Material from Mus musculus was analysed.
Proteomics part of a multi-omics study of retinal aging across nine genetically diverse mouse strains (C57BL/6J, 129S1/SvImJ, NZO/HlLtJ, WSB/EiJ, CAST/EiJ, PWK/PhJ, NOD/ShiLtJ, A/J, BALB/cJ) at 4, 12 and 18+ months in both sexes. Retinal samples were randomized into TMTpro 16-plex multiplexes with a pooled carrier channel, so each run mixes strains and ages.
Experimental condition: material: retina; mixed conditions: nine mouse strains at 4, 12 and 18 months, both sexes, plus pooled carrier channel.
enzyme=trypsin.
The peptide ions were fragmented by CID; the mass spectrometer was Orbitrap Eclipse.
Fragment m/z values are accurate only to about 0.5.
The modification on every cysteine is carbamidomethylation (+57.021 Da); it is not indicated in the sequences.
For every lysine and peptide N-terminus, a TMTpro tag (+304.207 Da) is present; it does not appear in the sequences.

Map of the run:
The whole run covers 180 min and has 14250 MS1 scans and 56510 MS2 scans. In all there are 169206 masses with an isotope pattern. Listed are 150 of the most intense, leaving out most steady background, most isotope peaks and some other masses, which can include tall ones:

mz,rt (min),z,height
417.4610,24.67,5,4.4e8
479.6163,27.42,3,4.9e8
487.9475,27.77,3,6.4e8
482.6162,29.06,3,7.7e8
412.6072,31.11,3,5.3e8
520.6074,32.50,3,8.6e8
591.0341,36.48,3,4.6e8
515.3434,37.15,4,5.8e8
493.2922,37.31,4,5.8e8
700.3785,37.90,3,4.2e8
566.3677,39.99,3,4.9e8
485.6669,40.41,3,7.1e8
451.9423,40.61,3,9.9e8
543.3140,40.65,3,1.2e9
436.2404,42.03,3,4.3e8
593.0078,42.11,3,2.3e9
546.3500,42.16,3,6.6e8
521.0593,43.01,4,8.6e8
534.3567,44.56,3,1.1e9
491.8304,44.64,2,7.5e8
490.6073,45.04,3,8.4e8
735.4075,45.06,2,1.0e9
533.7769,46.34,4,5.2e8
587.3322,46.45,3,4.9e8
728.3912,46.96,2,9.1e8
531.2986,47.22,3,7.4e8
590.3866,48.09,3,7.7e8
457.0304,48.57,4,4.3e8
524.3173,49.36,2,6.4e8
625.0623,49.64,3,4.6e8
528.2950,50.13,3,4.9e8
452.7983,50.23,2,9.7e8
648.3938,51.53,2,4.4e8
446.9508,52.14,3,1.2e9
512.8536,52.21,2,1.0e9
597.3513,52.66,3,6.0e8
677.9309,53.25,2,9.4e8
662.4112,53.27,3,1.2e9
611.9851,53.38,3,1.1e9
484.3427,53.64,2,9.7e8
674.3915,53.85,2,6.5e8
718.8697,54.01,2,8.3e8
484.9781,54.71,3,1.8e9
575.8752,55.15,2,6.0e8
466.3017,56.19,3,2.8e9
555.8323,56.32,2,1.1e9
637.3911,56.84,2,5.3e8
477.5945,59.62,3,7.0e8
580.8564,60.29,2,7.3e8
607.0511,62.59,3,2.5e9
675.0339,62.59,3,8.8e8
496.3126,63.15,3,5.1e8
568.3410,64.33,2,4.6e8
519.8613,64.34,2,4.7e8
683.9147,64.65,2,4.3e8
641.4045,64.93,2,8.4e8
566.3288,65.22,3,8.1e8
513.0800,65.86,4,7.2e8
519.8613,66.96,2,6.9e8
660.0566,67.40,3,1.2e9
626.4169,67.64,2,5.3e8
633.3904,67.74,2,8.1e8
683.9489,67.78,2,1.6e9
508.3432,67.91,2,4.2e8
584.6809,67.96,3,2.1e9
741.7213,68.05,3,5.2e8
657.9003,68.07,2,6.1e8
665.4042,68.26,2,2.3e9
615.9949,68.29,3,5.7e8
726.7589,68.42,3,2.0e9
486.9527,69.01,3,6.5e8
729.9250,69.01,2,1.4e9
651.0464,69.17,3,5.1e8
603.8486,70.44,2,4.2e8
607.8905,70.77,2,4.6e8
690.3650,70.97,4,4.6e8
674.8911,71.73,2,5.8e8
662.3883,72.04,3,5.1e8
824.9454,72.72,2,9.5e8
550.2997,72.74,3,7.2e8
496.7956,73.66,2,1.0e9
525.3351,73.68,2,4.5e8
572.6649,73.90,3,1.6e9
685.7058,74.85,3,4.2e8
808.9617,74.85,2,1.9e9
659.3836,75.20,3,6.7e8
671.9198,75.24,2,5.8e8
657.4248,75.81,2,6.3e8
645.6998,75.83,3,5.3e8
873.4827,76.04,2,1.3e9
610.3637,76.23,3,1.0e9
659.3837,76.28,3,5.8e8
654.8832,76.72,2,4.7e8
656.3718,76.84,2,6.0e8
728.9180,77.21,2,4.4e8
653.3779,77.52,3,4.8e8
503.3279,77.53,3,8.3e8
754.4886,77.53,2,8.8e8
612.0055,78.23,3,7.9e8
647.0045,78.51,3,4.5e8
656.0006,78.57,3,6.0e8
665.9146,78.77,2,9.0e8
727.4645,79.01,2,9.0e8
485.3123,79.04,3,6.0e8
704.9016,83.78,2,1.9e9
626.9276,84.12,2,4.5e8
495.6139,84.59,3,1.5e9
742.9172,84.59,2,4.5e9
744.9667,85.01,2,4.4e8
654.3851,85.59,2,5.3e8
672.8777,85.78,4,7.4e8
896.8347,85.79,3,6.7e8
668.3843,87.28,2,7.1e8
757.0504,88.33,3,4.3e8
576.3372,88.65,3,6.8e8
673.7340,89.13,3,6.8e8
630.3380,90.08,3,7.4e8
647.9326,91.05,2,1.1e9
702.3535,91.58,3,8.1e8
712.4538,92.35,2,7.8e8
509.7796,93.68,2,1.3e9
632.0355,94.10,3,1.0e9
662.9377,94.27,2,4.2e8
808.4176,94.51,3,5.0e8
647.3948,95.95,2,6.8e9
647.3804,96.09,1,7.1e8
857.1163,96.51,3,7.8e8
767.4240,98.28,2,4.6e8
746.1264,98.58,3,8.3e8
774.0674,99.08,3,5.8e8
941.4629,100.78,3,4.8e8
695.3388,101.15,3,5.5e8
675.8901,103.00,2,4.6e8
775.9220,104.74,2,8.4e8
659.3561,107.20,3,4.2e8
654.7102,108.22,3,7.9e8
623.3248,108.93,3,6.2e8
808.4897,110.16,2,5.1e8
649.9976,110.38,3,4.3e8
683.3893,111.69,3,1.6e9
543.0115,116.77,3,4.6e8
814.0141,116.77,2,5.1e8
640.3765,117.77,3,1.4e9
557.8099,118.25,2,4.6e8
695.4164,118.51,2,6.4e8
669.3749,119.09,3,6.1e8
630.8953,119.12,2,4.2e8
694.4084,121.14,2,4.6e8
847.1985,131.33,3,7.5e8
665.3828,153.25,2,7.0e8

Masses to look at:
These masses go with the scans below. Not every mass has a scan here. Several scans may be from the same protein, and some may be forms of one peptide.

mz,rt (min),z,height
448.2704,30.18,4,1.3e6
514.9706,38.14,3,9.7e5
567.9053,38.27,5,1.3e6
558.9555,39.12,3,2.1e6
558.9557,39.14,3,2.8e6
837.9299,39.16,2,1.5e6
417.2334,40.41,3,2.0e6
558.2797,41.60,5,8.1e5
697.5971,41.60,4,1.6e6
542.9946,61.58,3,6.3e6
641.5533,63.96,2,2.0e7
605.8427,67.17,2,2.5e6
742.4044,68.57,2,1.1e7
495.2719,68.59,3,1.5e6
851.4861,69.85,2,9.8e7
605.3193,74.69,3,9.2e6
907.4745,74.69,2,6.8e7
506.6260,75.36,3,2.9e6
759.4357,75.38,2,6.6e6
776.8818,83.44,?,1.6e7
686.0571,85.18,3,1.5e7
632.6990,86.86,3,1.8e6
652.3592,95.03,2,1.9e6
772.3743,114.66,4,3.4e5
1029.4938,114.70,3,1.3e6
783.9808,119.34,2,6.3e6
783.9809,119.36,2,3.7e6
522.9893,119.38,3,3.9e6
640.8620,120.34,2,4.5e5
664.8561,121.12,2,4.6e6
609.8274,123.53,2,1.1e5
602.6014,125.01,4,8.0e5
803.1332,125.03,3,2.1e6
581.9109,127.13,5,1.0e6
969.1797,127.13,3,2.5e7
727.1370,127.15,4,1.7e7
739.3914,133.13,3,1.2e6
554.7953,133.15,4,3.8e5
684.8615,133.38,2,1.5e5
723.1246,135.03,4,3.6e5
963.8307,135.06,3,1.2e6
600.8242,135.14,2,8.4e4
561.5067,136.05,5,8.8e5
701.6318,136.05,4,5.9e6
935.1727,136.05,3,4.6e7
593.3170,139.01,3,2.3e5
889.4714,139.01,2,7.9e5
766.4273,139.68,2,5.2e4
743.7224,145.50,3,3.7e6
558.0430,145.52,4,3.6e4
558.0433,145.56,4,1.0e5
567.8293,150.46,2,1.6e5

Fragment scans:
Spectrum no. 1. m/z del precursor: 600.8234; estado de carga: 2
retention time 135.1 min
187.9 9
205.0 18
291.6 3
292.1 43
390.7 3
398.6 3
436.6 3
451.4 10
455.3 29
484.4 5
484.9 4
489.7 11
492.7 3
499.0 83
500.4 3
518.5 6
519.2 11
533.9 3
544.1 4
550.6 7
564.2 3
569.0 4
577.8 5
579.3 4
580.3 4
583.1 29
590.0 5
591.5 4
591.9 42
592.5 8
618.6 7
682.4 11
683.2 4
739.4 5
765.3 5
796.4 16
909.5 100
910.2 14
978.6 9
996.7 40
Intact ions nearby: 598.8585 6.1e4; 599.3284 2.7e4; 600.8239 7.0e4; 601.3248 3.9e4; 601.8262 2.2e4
Proposed sequence: MFVGGLSW
ID confidence: near certain
From: Heterogeneous nuclear ribonucleoprotein A/B (Hnrnpab, Q99020)
Assignments: 205.0 (y1), 292.1 (y2), 519.2 (y5), 765.3 (y7), 583.1 (b2), 682.4 (b3), 739.4 (b4), 796.4 (b5), 909.5 (b6), 996.7 (b7), 978.6 (b7-H2O), 591.9 (prec-H2O++), 683.2 (b3 13C)

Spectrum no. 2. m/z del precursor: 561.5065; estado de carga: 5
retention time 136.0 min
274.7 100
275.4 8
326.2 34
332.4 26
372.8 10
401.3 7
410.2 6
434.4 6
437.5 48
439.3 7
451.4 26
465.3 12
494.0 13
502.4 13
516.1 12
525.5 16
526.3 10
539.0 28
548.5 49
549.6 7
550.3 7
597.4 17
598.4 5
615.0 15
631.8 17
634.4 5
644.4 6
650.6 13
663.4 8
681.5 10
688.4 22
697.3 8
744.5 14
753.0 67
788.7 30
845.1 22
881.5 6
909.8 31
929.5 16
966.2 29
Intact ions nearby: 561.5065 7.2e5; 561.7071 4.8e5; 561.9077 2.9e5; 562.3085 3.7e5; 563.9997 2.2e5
Proposed sequence: EYFGQFGEIEAIELPIDPK
ID confidence: near certain
From: Heterogeneous nuclear ribonucleoprotein A/B (Hnrnpab, Q99020)
Assignments: 451.4 (y1), 548.5 (y2), 274.7 (y2++), 663.4 (y3), 332.4 (y3++), 437.5 (y5++), 494.0 (y6++), 615.0 (y8++), 650.6 (y9++), 434.4 (b1), 597.4 (b2), 744.5 (b3), 401.3 (b4++), 929.5 (b5), 465.3 (b5++), 539.0 (b6++), 688.4 (b9++), 753.0 (b10++), 788.7 (b11++), 845.1 (b12++), 909.8 (b13++), 966.2 (b14++), 549.6 (y2 13C), 598.4 (b2 13C)

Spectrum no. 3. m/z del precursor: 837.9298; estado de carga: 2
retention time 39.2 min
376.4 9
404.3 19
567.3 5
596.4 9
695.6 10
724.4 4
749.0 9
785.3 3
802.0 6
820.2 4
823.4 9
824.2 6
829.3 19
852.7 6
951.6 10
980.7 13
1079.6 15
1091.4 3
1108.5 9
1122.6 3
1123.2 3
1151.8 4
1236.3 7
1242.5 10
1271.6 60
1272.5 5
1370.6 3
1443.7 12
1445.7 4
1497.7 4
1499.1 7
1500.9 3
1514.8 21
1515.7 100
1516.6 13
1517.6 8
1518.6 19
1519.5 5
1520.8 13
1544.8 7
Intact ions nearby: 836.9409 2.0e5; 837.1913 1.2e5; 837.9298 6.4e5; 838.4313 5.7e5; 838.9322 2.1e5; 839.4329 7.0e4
Proposed sequence: VYQQQQYGSGGR
ID confidence: near certain
From: Heterogeneous nuclear ribonucleoprotein A/B (Hnrnpab, Q99020)
Assignments: 596.4 (y6), 724.4 (y7), 852.7 (y8), 980.7 (y9), 1108.5 (y10), 1271.6 (y11), 404.3 (b1), 567.3 (b2), 695.6 (b3), 823.4 (b4), 951.6 (b5), 1079.6 (b6), 1242.5 (b7), 1443.7 (b10), 1500.9 (b11), 1091.4 (y10-NH3), 376.4 (a1 or y4), 829.3 (prec-H2O++), 1272.5 (y11 13C)

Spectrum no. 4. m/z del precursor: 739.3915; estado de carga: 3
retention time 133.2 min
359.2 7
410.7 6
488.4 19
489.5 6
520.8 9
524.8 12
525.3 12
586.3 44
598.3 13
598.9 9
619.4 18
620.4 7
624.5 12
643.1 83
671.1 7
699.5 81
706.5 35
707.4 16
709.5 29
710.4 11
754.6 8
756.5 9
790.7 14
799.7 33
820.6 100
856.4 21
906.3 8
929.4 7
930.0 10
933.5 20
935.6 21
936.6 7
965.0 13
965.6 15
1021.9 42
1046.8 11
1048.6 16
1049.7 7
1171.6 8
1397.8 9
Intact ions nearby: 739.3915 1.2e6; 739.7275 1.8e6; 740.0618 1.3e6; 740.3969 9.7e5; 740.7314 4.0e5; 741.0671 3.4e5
Proposed sequence: LQYPELFDSLSMEALR
ID confidence: near certain
From: Retinaldehyde-binding protein 1 (Rlbp1, Q9Z275)
Assignments: 359.2 (y3), 488.4 (y4), 619.4 (y5), 706.5 (y6), 754.6 (y13++), 709.5 (b3), 935.6 (b5), 1048.6 (b6), 1397.8 (b9), 699.5 (b9++), 799.7 (b11++), 930.0 (b13++), 965.0 (b14++), 1021.9 (b15++), 790.7 (b11-H2O++), 489.5 (y4 13C), 620.4 (y5 13C), 707.4 (y6 13C), 710.4 (b3 13C), 936.6 (b5 13C), 1049.7 (b6 13C)

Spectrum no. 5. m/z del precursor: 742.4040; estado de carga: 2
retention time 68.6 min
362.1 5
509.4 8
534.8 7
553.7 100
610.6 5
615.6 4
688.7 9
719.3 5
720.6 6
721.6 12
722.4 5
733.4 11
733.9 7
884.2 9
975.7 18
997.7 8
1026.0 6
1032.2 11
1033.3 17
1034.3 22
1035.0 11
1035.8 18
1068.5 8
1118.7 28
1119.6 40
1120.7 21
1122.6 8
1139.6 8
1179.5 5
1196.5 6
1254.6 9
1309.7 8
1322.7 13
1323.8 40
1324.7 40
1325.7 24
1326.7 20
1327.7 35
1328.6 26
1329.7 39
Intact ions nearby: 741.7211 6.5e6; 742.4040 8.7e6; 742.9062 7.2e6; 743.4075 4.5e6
Proposed sequence: GFTMQQAAGLR
ID confidence: near certain
From: Retinaldehyde-binding protein 1 (Rlbp1, Q9Z275)
Assignments: 615.6 (y6), 975.7 (y9), 362.1 (b1), 509.4 (b2), 610.6 (b3), 997.7 (b6), 1068.5 (b7), 1139.6 (b8), 1196.5 (b9), 1309.7 (b10), 1179.5 (b9-NH3), 733.4 (prec-H2O++)

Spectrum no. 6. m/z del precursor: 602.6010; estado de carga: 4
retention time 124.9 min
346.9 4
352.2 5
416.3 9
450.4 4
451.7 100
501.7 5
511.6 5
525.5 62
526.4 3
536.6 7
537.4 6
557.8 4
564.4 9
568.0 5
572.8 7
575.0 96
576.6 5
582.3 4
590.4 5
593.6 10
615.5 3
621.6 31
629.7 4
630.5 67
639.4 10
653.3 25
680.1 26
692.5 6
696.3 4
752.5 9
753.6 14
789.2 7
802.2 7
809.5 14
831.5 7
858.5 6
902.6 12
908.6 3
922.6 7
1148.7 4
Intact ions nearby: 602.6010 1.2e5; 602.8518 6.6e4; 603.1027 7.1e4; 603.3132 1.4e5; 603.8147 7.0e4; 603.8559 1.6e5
Proposed sequence: IGDLQAFVGPDAGGIAGLK
ID confidence: near certain
From: a variant or close relative of Amino acid transporter heavy chain SLC3A2 (Slc3a2, P10852)
Assignments: 564.4 (y2), 621.6 (y3), 692.5 (y4), 346.9 (y4++), 630.5 (y11++), 680.1 (y12++), 753.6 (y13++), 789.2 (y14++), 590.4 (b3), 831.5 (b5), 416.3 (b5++), 902.6 (b6), 525.5 (b7++), 1148.7 (b8), 575.0 (b8++), 802.2 (b14++), 858.5 (b15++), 922.6 (b17++)

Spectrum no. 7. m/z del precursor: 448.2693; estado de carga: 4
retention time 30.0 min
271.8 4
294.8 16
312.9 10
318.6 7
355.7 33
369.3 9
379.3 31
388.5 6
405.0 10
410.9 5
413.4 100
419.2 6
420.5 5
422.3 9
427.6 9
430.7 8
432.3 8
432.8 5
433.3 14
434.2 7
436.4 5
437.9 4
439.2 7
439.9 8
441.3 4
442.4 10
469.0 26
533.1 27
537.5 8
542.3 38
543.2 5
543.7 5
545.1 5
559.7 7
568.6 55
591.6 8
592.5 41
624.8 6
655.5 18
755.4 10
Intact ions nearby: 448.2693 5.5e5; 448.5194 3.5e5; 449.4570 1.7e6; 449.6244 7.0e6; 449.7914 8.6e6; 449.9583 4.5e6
Proposed sequence: KAQQAITEHR
ID confidence: near certain
From: Small ribosomal subunit protein mS26 (Mrps26, Q80ZS3)
Assignments: 441.3 (y3), 542.3 (y4), 271.8 (y4++), 655.5 (y5), 427.6 (y7++), 369.3 (b1++), 405.0 (b2++), 469.0 (b3++), 533.1 (b4++), 568.6 (b5++), 624.8 (b6++), 543.2 (y4 13C)

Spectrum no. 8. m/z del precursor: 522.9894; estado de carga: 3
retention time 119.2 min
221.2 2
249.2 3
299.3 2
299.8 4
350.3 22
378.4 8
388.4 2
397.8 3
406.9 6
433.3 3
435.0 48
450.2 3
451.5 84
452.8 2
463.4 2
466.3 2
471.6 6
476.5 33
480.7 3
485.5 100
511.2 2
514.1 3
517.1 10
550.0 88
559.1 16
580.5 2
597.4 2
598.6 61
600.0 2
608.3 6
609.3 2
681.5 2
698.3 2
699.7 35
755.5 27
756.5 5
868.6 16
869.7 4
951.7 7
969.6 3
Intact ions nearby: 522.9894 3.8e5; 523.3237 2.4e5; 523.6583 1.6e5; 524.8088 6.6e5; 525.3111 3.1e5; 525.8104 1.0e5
Proposed sequence: GFVFITFK
ID confidence: near certain
From: Heterogeneous nuclear ribonucleoprotein A/B (Hnrnpab, Q99020)
Assignments: 451.5 (y1), 598.6 (y2), 299.8 (y2++), 699.7 (y3), 350.3 (y3++), 406.9 (y4++), 480.7 (y5++), 608.3 (b3), 755.5 (b4), 378.4 (b4++), 868.6 (b5), 435.0 (b5++), 969.6 (b6), 485.5 (b6++), 559.1 (b7++), 433.3 (y1-H2O), 681.5 (y3-H2O), 397.8 (y4-H2O++), 951.7 (b6-H2O), 476.5 (b6-H2O++), 550.0 (b7-H2O++), 517.1 (prec-H2O+++), 609.3 (b3 13C), 756.5 (b4 13C), 869.7 (b5 13C)

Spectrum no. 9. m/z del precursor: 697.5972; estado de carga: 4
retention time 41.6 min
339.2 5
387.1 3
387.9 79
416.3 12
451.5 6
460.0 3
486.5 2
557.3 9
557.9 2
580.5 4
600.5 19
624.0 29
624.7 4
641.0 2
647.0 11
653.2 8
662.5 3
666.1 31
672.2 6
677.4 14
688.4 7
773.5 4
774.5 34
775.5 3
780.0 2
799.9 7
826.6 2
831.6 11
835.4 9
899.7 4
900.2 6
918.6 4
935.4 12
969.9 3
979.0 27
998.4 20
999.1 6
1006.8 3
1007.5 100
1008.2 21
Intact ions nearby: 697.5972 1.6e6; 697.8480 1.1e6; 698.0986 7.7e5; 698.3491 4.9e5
Proposed sequence: NQEAGHEAAGEEAAEASGPPEK
ID confidence: very likely
From: Cell growth-regulating nucleolar protein (Lyar, Q08288)
Assignments: 451.5 (y1), 580.5 (y2), 677.4 (y3), 774.5 (y4), 387.9 (y4++), 831.6 (y5), 416.3 (y5++), 918.6 (y6), 460.0 (y6++), 799.9 (b13++), 835.4 (b14++), 900.2 (b15++), 935.4 (b16++), 979.0 (b17++), 1007.5 (b18++), 998.4 (b18-H2O++), 775.5 (y4 13C)

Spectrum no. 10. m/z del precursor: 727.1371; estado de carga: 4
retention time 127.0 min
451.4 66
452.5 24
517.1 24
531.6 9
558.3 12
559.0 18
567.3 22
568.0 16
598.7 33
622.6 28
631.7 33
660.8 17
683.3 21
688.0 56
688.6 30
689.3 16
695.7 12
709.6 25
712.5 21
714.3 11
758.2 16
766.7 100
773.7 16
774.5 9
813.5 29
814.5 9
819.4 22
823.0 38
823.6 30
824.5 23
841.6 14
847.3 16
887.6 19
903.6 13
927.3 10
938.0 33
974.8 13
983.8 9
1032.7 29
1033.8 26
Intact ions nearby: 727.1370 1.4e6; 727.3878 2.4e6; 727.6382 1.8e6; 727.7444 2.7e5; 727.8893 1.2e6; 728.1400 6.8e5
Proposed sequence: LLENEETQINGFCIVENFK
ID confidence: near certain
From: Retinaldehyde-binding protein 1 (Rlbp1, Q9Z275)
Assignments: 451.4 (y1), 598.7 (y2), 712.5 (y3), 841.6 (y4), 709.6 (y9++), 766.7 (y10++), 823.0 (y11++), 938.0 (y13++), 531.6 (b2), 903.6 (b5), 1032.7 (b6), 631.7 (b8++), 688.0 (b9++), 773.7 (b11++), 847.3 (b12++), 927.3 (b13++), 983.8 (b14++), 974.8 (b14-H2O++), 452.5 (y1 13C)

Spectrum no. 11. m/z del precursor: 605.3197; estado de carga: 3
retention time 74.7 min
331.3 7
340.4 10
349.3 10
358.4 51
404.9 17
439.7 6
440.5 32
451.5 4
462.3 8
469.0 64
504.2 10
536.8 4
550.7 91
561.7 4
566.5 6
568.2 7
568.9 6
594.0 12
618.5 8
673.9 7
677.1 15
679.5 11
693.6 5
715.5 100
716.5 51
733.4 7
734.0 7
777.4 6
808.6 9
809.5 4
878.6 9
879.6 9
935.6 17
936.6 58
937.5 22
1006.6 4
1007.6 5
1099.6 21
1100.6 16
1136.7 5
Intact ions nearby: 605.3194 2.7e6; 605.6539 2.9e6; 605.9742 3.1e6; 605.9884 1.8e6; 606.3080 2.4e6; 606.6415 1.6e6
Proposed sequence: CTIEAGYPGVLSSR
ID confidence: near certain
From: Retinaldehyde-binding protein 1 (Rlbp1, Q9Z275)
Assignments: 349.3 (y3), 462.3 (y4), 618.5 (y6), 715.5 (y7), 358.4 (y7++), 878.6 (y8), 439.7 (y8++), 935.6 (y9), 1006.6 (y10), 504.2 (y10++), 568.2 (y11++), 566.5 (b2), 679.5 (b3), 340.4 (b3++), 808.6 (b4), 404.9 (b4++), 879.6 (b5), 936.6 (b6), 1099.6 (b7), 550.7 (b7++), 677.1 (b10++), 733.4 (b11++), 331.3 (y3-H2O), 716.5 (y7 13C), 809.5 (b4 13C), 937.5 (b6 13C), 1100.6 (b7 13C)

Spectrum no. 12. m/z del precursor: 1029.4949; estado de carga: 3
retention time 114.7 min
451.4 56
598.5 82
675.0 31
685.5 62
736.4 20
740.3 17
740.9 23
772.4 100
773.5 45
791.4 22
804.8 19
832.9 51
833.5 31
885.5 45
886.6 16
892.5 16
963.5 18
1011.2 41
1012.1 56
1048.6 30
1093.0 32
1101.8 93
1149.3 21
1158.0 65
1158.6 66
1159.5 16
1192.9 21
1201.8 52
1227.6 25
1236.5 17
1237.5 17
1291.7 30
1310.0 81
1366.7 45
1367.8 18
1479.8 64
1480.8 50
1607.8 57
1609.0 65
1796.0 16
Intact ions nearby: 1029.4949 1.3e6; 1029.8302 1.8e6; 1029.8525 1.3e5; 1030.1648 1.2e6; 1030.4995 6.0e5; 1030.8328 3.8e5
Proposed sequence: NQDETEDTELQGMNEYLSSFK
ID confidence: near certain
From: Chromodomain-helicase-DNA-binding protein 4 (Chd4, Q6PDQ2)
Assignments: 451.4 (y1), 598.5 (y2), 685.5 (y3), 772.4 (y4), 885.5 (y5), 1048.6 (y6), 1291.7 (y8), 791.4 (b4), 892.5 (b5), 1366.7 (b9), 832.9 (b12++), 1796.0 (b13), 1101.8 (b16++), 1158.0 (b17++), 1201.8 (b18++), 1011.2 (b15-H2O++), 740.3 (b10++ or y10++), 804.8 (y11++ or b11++), 1236.5 (b19-H2O++ or b19-NH3++), 1479.8 (y10 or b10), 1607.8 (y11 or b11), 773.5 (y4 13C), 886.6 (y5 13C), 1367.8 (b9 13C)

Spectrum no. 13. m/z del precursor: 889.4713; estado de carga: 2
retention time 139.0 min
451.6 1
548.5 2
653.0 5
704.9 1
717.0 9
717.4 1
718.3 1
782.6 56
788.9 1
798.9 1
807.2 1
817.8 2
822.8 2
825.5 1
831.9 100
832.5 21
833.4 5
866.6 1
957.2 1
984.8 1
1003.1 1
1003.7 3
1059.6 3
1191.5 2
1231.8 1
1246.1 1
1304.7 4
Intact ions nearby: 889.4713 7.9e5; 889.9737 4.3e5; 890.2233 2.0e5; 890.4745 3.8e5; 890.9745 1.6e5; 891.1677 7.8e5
Proposed sequence: VSPYDPLDLQMVP
ID confidence: very likely
From: Serine/threonine-protein kinase VRK3 (Vrk3, Q8K3G5)
Assignments: 1304.7 (b9), 1059.6 (b7-NH3)

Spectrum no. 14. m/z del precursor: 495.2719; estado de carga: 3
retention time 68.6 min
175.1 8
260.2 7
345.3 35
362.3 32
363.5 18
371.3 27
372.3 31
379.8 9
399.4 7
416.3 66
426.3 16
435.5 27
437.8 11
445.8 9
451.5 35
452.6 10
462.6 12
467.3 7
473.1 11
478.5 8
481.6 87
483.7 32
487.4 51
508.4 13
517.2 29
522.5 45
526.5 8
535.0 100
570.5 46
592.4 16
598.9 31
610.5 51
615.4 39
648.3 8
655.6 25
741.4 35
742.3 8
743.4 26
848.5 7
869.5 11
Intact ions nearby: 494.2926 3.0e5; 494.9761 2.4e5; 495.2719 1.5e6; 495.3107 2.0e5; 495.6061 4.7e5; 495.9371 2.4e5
The same neutral mass as scan 5, at another charge and at about the same time. The peaks in common include scan 5's b1, b3 and y6.
Proposed sequence: GFTMQQAAGLR
ID confidence: near certain
From: Retinaldehyde-binding protein 1 (Rlbp1, Q9Z275)
Assignments: 175.1 (y1), 345.3 (y3), 416.3 (y4), 487.4 (y5), 615.4 (y6), 743.4 (y7), 372.3 (y7++), 437.8 (y8++), 362.3 (b1), 610.5 (b3), 741.4 (b4), 371.3 (b4++), 869.5 (b5), 435.5 (b5++), 535.0 (b7++), 570.5 (b8++), 598.9 (b9++), 655.6 (b10++), 399.4 (y4-NH3), 592.4 (b3-H2O), 426.3 (b5-H2O++), 742.3 (b4 13C)

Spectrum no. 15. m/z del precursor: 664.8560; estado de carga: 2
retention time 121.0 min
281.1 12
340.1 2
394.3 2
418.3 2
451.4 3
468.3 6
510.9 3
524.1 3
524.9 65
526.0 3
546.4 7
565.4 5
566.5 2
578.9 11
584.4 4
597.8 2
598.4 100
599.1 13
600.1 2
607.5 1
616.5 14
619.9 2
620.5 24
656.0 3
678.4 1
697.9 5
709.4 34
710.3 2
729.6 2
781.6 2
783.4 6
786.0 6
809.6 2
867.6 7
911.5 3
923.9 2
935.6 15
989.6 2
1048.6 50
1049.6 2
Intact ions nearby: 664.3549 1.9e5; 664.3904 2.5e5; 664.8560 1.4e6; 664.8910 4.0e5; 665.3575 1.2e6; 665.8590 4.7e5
Relative to scan 4, the neutral mass is about 887.46 Da lighter. Recurring here: scan 4's b3, b5 and b6.
Proposed sequence: LQYPELFD
ID confidence: near certain
From: Retinaldehyde-binding protein 1 (Rlbp1, Q9Z275)
Assignments: 281.1 (y2), 394.3 (y3), 620.5 (y5), 783.4 (y6), 911.5 (y7), 418.3 (b1), 546.4 (b2), 709.4 (b3), 935.6 (b5), 1048.6 (b6), 656.0 (prec-H2O++), 710.3 (b3 13C), 1049.6 (b6 13C)

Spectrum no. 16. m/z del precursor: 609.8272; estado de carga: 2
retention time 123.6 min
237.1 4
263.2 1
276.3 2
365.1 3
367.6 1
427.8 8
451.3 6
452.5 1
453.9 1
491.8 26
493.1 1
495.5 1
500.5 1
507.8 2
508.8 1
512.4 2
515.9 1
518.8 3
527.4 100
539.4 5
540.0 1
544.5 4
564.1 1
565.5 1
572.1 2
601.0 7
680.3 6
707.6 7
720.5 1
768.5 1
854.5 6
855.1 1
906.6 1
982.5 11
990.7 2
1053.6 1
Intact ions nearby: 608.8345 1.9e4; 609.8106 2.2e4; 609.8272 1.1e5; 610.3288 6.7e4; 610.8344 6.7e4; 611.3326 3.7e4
Proposed sequence: SFPAFQAF
ID confidence: near certain
From: Exosome complex component 10 (Exosc10, P56960)
Assignments: 237.1 (y2), 365.1 (y3), 512.4 (y4), 680.3 (y6), 539.4 (b2), 707.6 (b4), 854.5 (b5), 982.5 (b6), 1053.6 (b7), 601.0 (prec-H2O++)

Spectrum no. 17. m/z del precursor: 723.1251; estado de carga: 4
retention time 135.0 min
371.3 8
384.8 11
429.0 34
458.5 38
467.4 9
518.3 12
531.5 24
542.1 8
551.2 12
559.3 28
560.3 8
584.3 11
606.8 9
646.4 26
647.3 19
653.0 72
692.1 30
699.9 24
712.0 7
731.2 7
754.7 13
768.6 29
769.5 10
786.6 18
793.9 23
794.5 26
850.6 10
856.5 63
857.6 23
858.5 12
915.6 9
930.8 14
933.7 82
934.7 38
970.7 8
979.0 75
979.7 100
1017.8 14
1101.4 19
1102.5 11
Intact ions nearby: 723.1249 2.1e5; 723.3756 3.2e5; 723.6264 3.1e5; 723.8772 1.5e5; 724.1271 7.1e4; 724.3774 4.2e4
Proposed sequence: LLPASFPCIFGPGEDQPLSPEASR
ID confidence: very likely
From: 5-oxoprolinase (Oplah, Q8K010)
Assignments: 559.3 (y5), 646.4 (y6), 856.5 (y8), 429.0 (y8++), 692.1 (y13++), 850.6 (y16++), 930.8 (y17++), 979.0 (y18++), 531.5 (b2), 786.6 (b5), 933.7 (b6), 467.4 (b6++), 754.7 (b11++), 1017.8 (b16++), 768.6 (b5-H2O), 915.6 (b6-H2O), 560.3 (y5 13C), 769.5 (b5-H2O 13C), 857.6 (y8 13C), 934.7 (b6 13C)

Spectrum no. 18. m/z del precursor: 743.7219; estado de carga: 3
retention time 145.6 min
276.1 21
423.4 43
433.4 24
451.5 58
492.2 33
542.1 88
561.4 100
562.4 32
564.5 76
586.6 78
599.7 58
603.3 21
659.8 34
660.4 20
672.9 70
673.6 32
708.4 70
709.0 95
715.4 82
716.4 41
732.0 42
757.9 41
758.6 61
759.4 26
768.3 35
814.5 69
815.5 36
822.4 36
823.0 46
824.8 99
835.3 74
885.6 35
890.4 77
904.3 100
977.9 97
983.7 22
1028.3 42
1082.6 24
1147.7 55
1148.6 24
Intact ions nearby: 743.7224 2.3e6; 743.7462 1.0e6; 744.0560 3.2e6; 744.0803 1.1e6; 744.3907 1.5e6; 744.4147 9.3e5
Proposed sequence: QQPPDLVDFAVEYFTR
ID confidence: near certain
From: cAMP-dependent protein kinase type II-alpha regulatory subunit (Prkar2a, P12367)
Assignments: 276.1 (y2), 423.4 (y3), 715.4 (y5), 814.5 (y6), 885.6 (y7), 1147.7 (y9), 835.3 (y14++), 433.4 (b1), 561.4 (b2), 983.7 (b6), 1082.6 (b7), 599.7 (b8++), 672.9 (b9++), 708.4 (b10++), 757.9 (b11++), 822.4 (b12++), 904.3 (b13++), 977.9 (b14++), 1028.3 (b15++), 562.4 (b2 13C), 716.4 (y5 13C), 815.5 (y6 13C), 1148.6 (y9 13C)

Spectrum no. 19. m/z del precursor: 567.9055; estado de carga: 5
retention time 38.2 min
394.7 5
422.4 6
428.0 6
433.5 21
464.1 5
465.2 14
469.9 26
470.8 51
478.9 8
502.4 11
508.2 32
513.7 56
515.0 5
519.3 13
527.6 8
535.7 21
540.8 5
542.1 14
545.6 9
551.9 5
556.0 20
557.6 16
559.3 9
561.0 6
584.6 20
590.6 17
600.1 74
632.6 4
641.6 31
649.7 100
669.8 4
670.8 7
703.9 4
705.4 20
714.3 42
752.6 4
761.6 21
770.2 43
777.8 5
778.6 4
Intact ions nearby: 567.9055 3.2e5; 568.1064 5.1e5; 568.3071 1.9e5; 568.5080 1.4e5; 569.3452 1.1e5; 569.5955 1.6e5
Proposed sequence: SNKN(deam)GGNQEVEIAHCHK
ID confidence: very likely
Other possibilities: SN(deam)KNGGNQEVEIAHCHK - long shot
From: cAMP-dependent protein kinase type II-alpha regulatory subunit (Prkar2a, P12367)
Assignments under the best match: 478.9 (y5++), 600.1 (y7++), 649.7 (y8++), 714.3 (y9++), 519.3 (y10+++), 469.9 (b3++), 527.6 (b4++), 556.0 (b5++), 584.6 (b6++), 641.6 (b7++), 770.2 (b9++), 433.5 (y8+++ or y1-H2O)

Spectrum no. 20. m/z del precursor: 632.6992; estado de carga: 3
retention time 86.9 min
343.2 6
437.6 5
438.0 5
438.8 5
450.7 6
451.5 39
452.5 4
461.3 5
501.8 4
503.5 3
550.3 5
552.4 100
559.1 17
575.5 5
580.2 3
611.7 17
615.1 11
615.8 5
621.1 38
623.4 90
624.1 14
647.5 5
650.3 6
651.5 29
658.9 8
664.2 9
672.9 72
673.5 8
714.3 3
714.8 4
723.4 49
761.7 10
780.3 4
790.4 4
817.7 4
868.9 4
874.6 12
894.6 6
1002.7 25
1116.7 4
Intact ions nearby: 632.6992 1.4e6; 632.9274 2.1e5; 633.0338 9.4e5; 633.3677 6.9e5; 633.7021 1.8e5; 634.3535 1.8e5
Proposed sequence: GVWNLQNEVTK
ID confidence: near certain
From: Pre-mRNA-processing-splicing factor 8 (Prpf8, Q99PV0)
Assignments: 451.5 (y1), 552.4 (y2), 651.5 (y3), 894.6 (y5), 461.3 (b2), 647.5 (b3), 761.7 (b4), 874.6 (b5), 438.0 (b5++), 1002.7 (b6), 1116.7 (b7), 559.1 (b7++), 623.4 (b8++), 672.9 (b9++), 723.4 (b10++), 664.2 (b9-H2O++), 452.5 (y1 13C)

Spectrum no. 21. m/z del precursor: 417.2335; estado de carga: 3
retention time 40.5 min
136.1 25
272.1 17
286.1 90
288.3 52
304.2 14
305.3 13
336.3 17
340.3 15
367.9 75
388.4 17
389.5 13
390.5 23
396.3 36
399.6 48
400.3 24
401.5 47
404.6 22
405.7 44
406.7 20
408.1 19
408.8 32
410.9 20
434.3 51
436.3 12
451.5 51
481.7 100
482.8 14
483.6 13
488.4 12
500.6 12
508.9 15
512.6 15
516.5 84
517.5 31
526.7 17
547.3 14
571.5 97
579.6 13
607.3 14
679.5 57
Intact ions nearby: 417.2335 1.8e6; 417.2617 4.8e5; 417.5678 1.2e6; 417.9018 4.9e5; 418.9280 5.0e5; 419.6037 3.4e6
Proposed sequence: EHYVELR
ID confidence: very likely
From: Nucleoside diphosphate kinase 3 (Nme3, Q9WV85)
Assignments: 288.3 (y2), 516.5 (y4), 679.5 (y5), 340.3 (y5++), 408.8 (y6++), 434.3 (b1), 571.5 (b2), 367.9 (b3++), 481.7 (b5++), 136.1 (Y immonium), 517.5 (y4 13C)

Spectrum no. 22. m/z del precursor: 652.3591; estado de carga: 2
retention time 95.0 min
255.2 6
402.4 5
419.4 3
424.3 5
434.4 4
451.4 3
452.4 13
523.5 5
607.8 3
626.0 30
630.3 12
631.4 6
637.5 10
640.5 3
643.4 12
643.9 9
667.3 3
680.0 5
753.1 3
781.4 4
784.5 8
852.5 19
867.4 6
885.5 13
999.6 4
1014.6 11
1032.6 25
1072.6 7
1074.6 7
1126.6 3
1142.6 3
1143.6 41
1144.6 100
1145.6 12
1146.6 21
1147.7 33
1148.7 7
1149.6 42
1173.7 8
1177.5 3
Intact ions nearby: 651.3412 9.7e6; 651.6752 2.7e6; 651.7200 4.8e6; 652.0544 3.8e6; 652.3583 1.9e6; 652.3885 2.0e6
Proposed sequence: FANFTFPR
ID confidence: near certain
From: Sorting nexin-27 (Snx27, Q3UHD6)
Assignments: 419.4 (y3), 667.3 (y5), 781.4 (y6), 852.5 (y7), 452.4 (b1), 523.5 (b2), 637.5 (b3), 784.5 (b4), 885.5 (b5), 1032.6 (b6), 255.2 (y2-NH3), 402.4 (y3-NH3), 867.4 (b5-H2O), 1014.6 (b6-H2O), 424.3 (a1), 643.4 (prec-H2O++)

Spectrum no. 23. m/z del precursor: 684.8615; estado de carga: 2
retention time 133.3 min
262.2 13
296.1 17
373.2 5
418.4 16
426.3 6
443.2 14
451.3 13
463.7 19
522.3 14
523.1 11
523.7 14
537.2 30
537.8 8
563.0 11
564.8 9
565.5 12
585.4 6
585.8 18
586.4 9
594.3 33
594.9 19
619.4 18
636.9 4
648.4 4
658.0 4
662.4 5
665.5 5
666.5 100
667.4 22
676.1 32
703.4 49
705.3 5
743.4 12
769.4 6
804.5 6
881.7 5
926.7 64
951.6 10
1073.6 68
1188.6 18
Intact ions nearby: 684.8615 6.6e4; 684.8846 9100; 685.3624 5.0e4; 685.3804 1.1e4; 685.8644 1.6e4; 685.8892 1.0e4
Proposed sequence: IFTPYFNY
ID confidence: near certain
From: Sorting nexin-27 (Snx27, Q3UHD6)
Assignments: 296.1 (y2), 443.2 (y3), 703.4 (y5), 804.5 (y6), 951.6 (y7), 418.4 (b1), 565.5 (b2), 666.5 (b3), 926.7 (b5), 1073.6 (b6), 426.3 (y3-NH3), 648.4 (b3-H2O), 676.1 (prec-H2O++), 667.4 (b3 13C)

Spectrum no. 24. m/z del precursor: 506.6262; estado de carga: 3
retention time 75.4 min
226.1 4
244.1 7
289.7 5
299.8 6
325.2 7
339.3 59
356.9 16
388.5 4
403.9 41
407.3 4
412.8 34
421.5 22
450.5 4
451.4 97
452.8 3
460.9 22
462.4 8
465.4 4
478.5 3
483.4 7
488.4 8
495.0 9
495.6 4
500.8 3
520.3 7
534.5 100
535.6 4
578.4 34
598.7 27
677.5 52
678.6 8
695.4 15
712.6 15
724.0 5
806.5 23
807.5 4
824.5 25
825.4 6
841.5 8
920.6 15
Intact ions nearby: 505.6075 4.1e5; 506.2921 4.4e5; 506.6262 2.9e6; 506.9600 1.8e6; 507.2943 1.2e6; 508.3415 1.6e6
Relative to scan 10, the neutral mass is about 1387.66 Da lighter. The peaks in common include that scan's y1, y3 and y4.
Proposed sequence: CIVENFK
ID confidence: near certain
From: Retinaldehyde-binding protein 1 (Rlbp1, Q9Z275)
Assignments: 451.4 (y1), 299.8 (y2++), 712.6 (y3), 356.9 (y3++), 841.5 (y4), 421.5 (y4++), 465.4 (b1), 578.4 (b2), 677.5 (b3), 339.3 (b3++), 806.5 (b4), 403.9 (b4++), 920.6 (b5), 460.9 (b5++), 534.5 (b6++), 695.4 (y3-NH3), 824.5 (y4-NH3), 500.8 (prec-H2O+++), 678.6 (b3 13C), 807.5 (b4 13C), 825.4 (y4-NH3 13C)

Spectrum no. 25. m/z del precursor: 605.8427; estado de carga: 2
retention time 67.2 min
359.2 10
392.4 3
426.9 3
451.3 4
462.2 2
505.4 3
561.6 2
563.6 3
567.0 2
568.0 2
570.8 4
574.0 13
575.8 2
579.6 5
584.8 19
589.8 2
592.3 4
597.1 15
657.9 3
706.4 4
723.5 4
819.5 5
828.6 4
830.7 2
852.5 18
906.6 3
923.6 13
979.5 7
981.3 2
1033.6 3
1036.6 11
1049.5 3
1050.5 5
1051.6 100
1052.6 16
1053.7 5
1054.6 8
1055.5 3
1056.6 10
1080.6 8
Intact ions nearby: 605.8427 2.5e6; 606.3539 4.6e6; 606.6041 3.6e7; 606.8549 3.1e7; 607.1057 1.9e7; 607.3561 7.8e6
Relative to scan 4, the neutral mass is about 1005.48 Da lighter. The peaks in common include that scan's y3 and y6. Shifted by that mass: scan 4's b9 to 392.4 (b1 here).
Proposed sequence: SLSMEALR
ID confidence: near certain
From: Retinaldehyde-binding protein 1 (Rlbp1, Q9Z275)
Assignments: 359.2 (y3), 706.4 (y6), 819.5 (y7), 392.4 (b1), 505.4 (b2), 592.3 (b3), 723.5 (b4), 852.5 (b5), 923.6 (b6), 1036.6 (b7), 597.1 (prec-H2O++)

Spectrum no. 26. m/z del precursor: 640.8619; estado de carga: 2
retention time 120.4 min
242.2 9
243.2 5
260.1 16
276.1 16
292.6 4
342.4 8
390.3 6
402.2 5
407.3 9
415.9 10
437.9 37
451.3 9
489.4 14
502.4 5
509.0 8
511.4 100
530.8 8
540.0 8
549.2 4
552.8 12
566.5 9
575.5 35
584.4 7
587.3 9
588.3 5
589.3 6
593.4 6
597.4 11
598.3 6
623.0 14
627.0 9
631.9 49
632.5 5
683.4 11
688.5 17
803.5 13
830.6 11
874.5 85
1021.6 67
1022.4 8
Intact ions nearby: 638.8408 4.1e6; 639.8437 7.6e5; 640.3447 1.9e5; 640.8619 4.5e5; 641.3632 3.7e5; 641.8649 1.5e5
Proposed sequence: LGNVDAFQL
ID confidence: near certain
From: Pre-mRNA-processing-splicing factor 8 (Prpf8, Q99PV0)
Assignments: 260.1 (y2), 407.3 (y3), 593.4 (y5), 589.3 (b3), 688.5 (b4), 803.5 (b5), 874.5 (b6), 1021.6 (b7), 242.2 (y2-H2O), 631.9 (prec-H2O++), 1022.4 (b7 13C)

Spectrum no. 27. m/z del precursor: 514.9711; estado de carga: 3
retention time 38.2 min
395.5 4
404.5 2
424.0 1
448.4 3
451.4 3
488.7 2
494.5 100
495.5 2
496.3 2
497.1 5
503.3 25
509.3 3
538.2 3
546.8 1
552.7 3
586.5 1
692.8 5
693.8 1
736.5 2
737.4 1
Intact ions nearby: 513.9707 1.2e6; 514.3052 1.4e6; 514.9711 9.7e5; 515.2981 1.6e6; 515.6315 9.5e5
Proposed sequence: TATTGPGTTK
ID confidence: very likely
From: a variant or close relative of Microtubule-associated protein 1B (Map1b, P14873)
Assignments: 451.4 (y1), 404.5 (y5++), 736.5 (b5), 737.4 (b5 13C)

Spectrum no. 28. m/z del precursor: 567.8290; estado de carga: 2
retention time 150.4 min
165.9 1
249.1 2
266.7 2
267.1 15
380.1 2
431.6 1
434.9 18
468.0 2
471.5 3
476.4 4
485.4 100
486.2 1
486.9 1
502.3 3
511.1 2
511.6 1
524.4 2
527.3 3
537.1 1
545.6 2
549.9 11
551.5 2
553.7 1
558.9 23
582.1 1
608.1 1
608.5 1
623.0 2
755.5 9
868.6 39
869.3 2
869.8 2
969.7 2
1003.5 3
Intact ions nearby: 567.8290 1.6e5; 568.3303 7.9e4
Compared with scan 8, this peptide measures about 432.30 Da lighter. Recurring here: that scan's b4 and b5. Moved by the same mass: that scan's y3 to 267.1 (y2 here).
Proposed sequence: GFVFITF
ID confidence: near certain
From: Heterogeneous nuclear ribonucleoprotein A/B (Hnrnpab, Q99020)
Assignments: 267.1 (y2), 380.1 (y3), 527.3 (y4), 755.5 (b4), 868.6 (b5), 558.9 (prec-H2O++)

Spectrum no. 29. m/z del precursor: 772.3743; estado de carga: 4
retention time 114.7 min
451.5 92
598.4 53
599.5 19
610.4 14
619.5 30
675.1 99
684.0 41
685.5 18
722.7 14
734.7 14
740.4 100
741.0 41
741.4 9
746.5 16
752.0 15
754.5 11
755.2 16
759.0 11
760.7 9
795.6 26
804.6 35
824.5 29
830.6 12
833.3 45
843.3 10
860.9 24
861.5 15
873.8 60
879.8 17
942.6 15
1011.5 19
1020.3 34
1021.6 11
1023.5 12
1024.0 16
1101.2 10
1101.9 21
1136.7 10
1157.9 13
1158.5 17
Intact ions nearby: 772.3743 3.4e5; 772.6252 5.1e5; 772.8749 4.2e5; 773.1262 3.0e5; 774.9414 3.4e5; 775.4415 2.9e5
Same neutral mass as scan 12, at another charge and at about the same time. The peaks in common include scan 12's b12++, b16++, b17++, y1, y2 and y3.
Proposed sequence: NQDETEDTELQGMNEYLSSFK
ID confidence: very likely
From: Chromodomain-helicase-DNA-binding protein 4 (Chd4, Q6PDQ2)
Assignments: 451.5 (y1), 598.4 (y2), 685.5 (y3), 860.9 (y12++), 1021.6 (b6), 1136.7 (b7), 684.0 (b9++), 833.3 (b12++), 1020.3 (b15++), 1101.9 (b16++), 1158.5 (b17++), 754.5 (y4-H2O), 740.4 (y10++ or b10++), 795.6 (b11-H2O++ or y11-H2O++), 804.6 (y11++ or b11++), 599.5 (y2 13C)

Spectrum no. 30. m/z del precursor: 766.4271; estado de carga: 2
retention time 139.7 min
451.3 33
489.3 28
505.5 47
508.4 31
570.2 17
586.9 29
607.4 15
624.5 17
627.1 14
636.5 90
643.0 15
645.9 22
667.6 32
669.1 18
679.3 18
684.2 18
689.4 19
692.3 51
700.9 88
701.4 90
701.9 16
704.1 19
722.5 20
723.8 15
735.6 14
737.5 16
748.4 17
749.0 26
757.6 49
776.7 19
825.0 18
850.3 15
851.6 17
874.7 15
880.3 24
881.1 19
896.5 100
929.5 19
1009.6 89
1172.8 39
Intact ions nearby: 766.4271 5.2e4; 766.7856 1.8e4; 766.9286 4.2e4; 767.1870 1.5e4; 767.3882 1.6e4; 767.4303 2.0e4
Proposed sequence: IAFPYLYNNL
ID confidence: near certain
From: Pre-mRNA-processing-splicing factor 8 (Prpf8, Q99PV0)
Assignments: 896.5 (y7), 489.3 (b2), 1009.6 (b6), 1172.8 (b7), 636.5 (y5 or b3), 757.6 (prec-H2O++)

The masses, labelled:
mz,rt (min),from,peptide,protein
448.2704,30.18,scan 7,KAQQAITEHR,Mrps26
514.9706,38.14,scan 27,TATTGPGTTK,a variant or close relative of Map1b
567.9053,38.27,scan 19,SNKN(deam)GGNQEVEIAHCHK (site uncertain),Prkar2a
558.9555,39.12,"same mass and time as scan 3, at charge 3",VYQQQQYGSGGR,Hnrnpab
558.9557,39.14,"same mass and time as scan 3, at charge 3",VYQQQQYGSGGR,Hnrnpab
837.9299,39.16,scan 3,VYQQQQYGSGGR,Hnrnpab
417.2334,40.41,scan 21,EHYVELR,Nme3
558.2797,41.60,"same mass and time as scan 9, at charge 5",NQEAGHEAAGEEAAEASGPPEK,Lyar
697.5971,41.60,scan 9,NQEAGHEAAGEEAAEASGPPEK,Lyar
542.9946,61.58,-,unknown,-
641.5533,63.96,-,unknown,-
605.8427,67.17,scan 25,SLSMEALR,Rlbp1
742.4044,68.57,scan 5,GFTMQQAAGLR,Rlbp1
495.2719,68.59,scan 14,GFTMQQAAGLR,Rlbp1
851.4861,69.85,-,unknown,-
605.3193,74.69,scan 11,CTIEAGYPGVLSSR,Rlbp1
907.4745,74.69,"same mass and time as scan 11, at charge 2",CTIEAGYPGVLSSR,Rlbp1
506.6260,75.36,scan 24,CIVENFK,Rlbp1
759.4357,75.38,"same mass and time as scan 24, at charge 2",CIVENFK,Rlbp1
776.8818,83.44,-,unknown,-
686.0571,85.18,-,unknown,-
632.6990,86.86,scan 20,GVWNLQNEVTK,Prpf8
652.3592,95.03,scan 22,FANFTFPR,Snx27
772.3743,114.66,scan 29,NQDETEDTELQGMNEYLSSFK,Chd4
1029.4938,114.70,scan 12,NQDETEDTELQGMNEYLSSFK,Chd4
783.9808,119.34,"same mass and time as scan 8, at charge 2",GFVFITFK,Hnrnpab
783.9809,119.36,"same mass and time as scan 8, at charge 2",GFVFITFK,Hnrnpab
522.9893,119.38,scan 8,GFVFITFK,Hnrnpab
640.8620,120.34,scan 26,LGNVDAFQL,Prpf8
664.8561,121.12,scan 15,LQYPELFD,Rlbp1
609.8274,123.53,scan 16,SFPAFQAF,Exosc10
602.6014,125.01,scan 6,IGDLQAFVGPDAGGIAGLK,a variant or close relative of Slc3a2
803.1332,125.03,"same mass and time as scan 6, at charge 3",IGDLQAFVGPDAGGIAGLK,a variant or close relative of Slc3a2
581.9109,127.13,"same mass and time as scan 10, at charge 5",LLENEETQINGFCIVENFK,Rlbp1
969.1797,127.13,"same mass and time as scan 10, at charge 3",LLENEETQINGFCIVENFK,Rlbp1
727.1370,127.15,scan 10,LLENEETQINGFCIVENFK,Rlbp1
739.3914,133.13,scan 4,LQYPELFDSLSMEALR,Rlbp1
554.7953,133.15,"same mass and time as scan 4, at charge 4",LQYPELFDSLSMEALR,Rlbp1
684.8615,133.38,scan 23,IFTPYFNY,Snx27
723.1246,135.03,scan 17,LLPASFPCIFGPGEDQPLSPEASR,Oplah
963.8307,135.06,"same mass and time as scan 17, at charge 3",LLPASFPCIFGPGEDQPLSPEASR,Oplah
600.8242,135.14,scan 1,MFVGGLSW,Hnrnpab
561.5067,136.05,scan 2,EYFGQFGEIEAIELPIDPK,Hnrnpab
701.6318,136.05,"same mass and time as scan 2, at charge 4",EYFGQFGEIEAIELPIDPK,Hnrnpab
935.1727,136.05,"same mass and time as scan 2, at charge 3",EYFGQFGEIEAIELPIDPK,Hnrnpab
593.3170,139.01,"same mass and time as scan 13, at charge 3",VSPYDPLDLQMVP,Vrk3
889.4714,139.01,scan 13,VSPYDPLDLQMVP,Vrk3
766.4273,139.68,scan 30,IAFPYLYNNL,Prpf8
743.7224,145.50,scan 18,QQPPDLVDFAVEYFTR,Prkar2a
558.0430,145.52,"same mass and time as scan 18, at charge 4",QQPPDLVDFAVEYFTR,Prkar2a
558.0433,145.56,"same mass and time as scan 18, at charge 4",QQPPDLVDFAVEYFTR,Prkar2a
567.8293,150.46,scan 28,GFVFITF,Hnrnpab

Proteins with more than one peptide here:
- Scans 1, 2, 3, 8 and 28: 5 peptides of Heterogeneous nuclear ribonucleoprotein A/B (Hnrnpab, Q99020). These scans cover residues 77-84, 177-195, 201-208 and 239-250 of its 285 residues.
- Scans 4, 5, 10, 11, 14, 15, 24 and 25: 7 peptides of Retinaldehyde-binding protein 1 (Rlbp1, Q9Z275). These scans cover residues 122-151 and 187-216 of its 317 residues.
- Scans 18 and 19: 2 peptides of cAMP-dependent protein kinase type II-alpha regulatory subunit (Prkar2a, P12367). These scans cover residues 23-38 and 313-329 of its 401 residues.
- Scans 20, 26 and 30: 3 peptides of Pre-mRNA-processing-splicing factor 8 (Prpf8, Q99PV0). These scans cover residues 314-323, 566-574 and 1212-1222 of its 2335 residues.
- Scans 22 and 23: 2 peptides of Sorting nexin-27 (Snx27, Q3UHD6). These scans cover residues 209-216 and 500-507 of its 539 residues.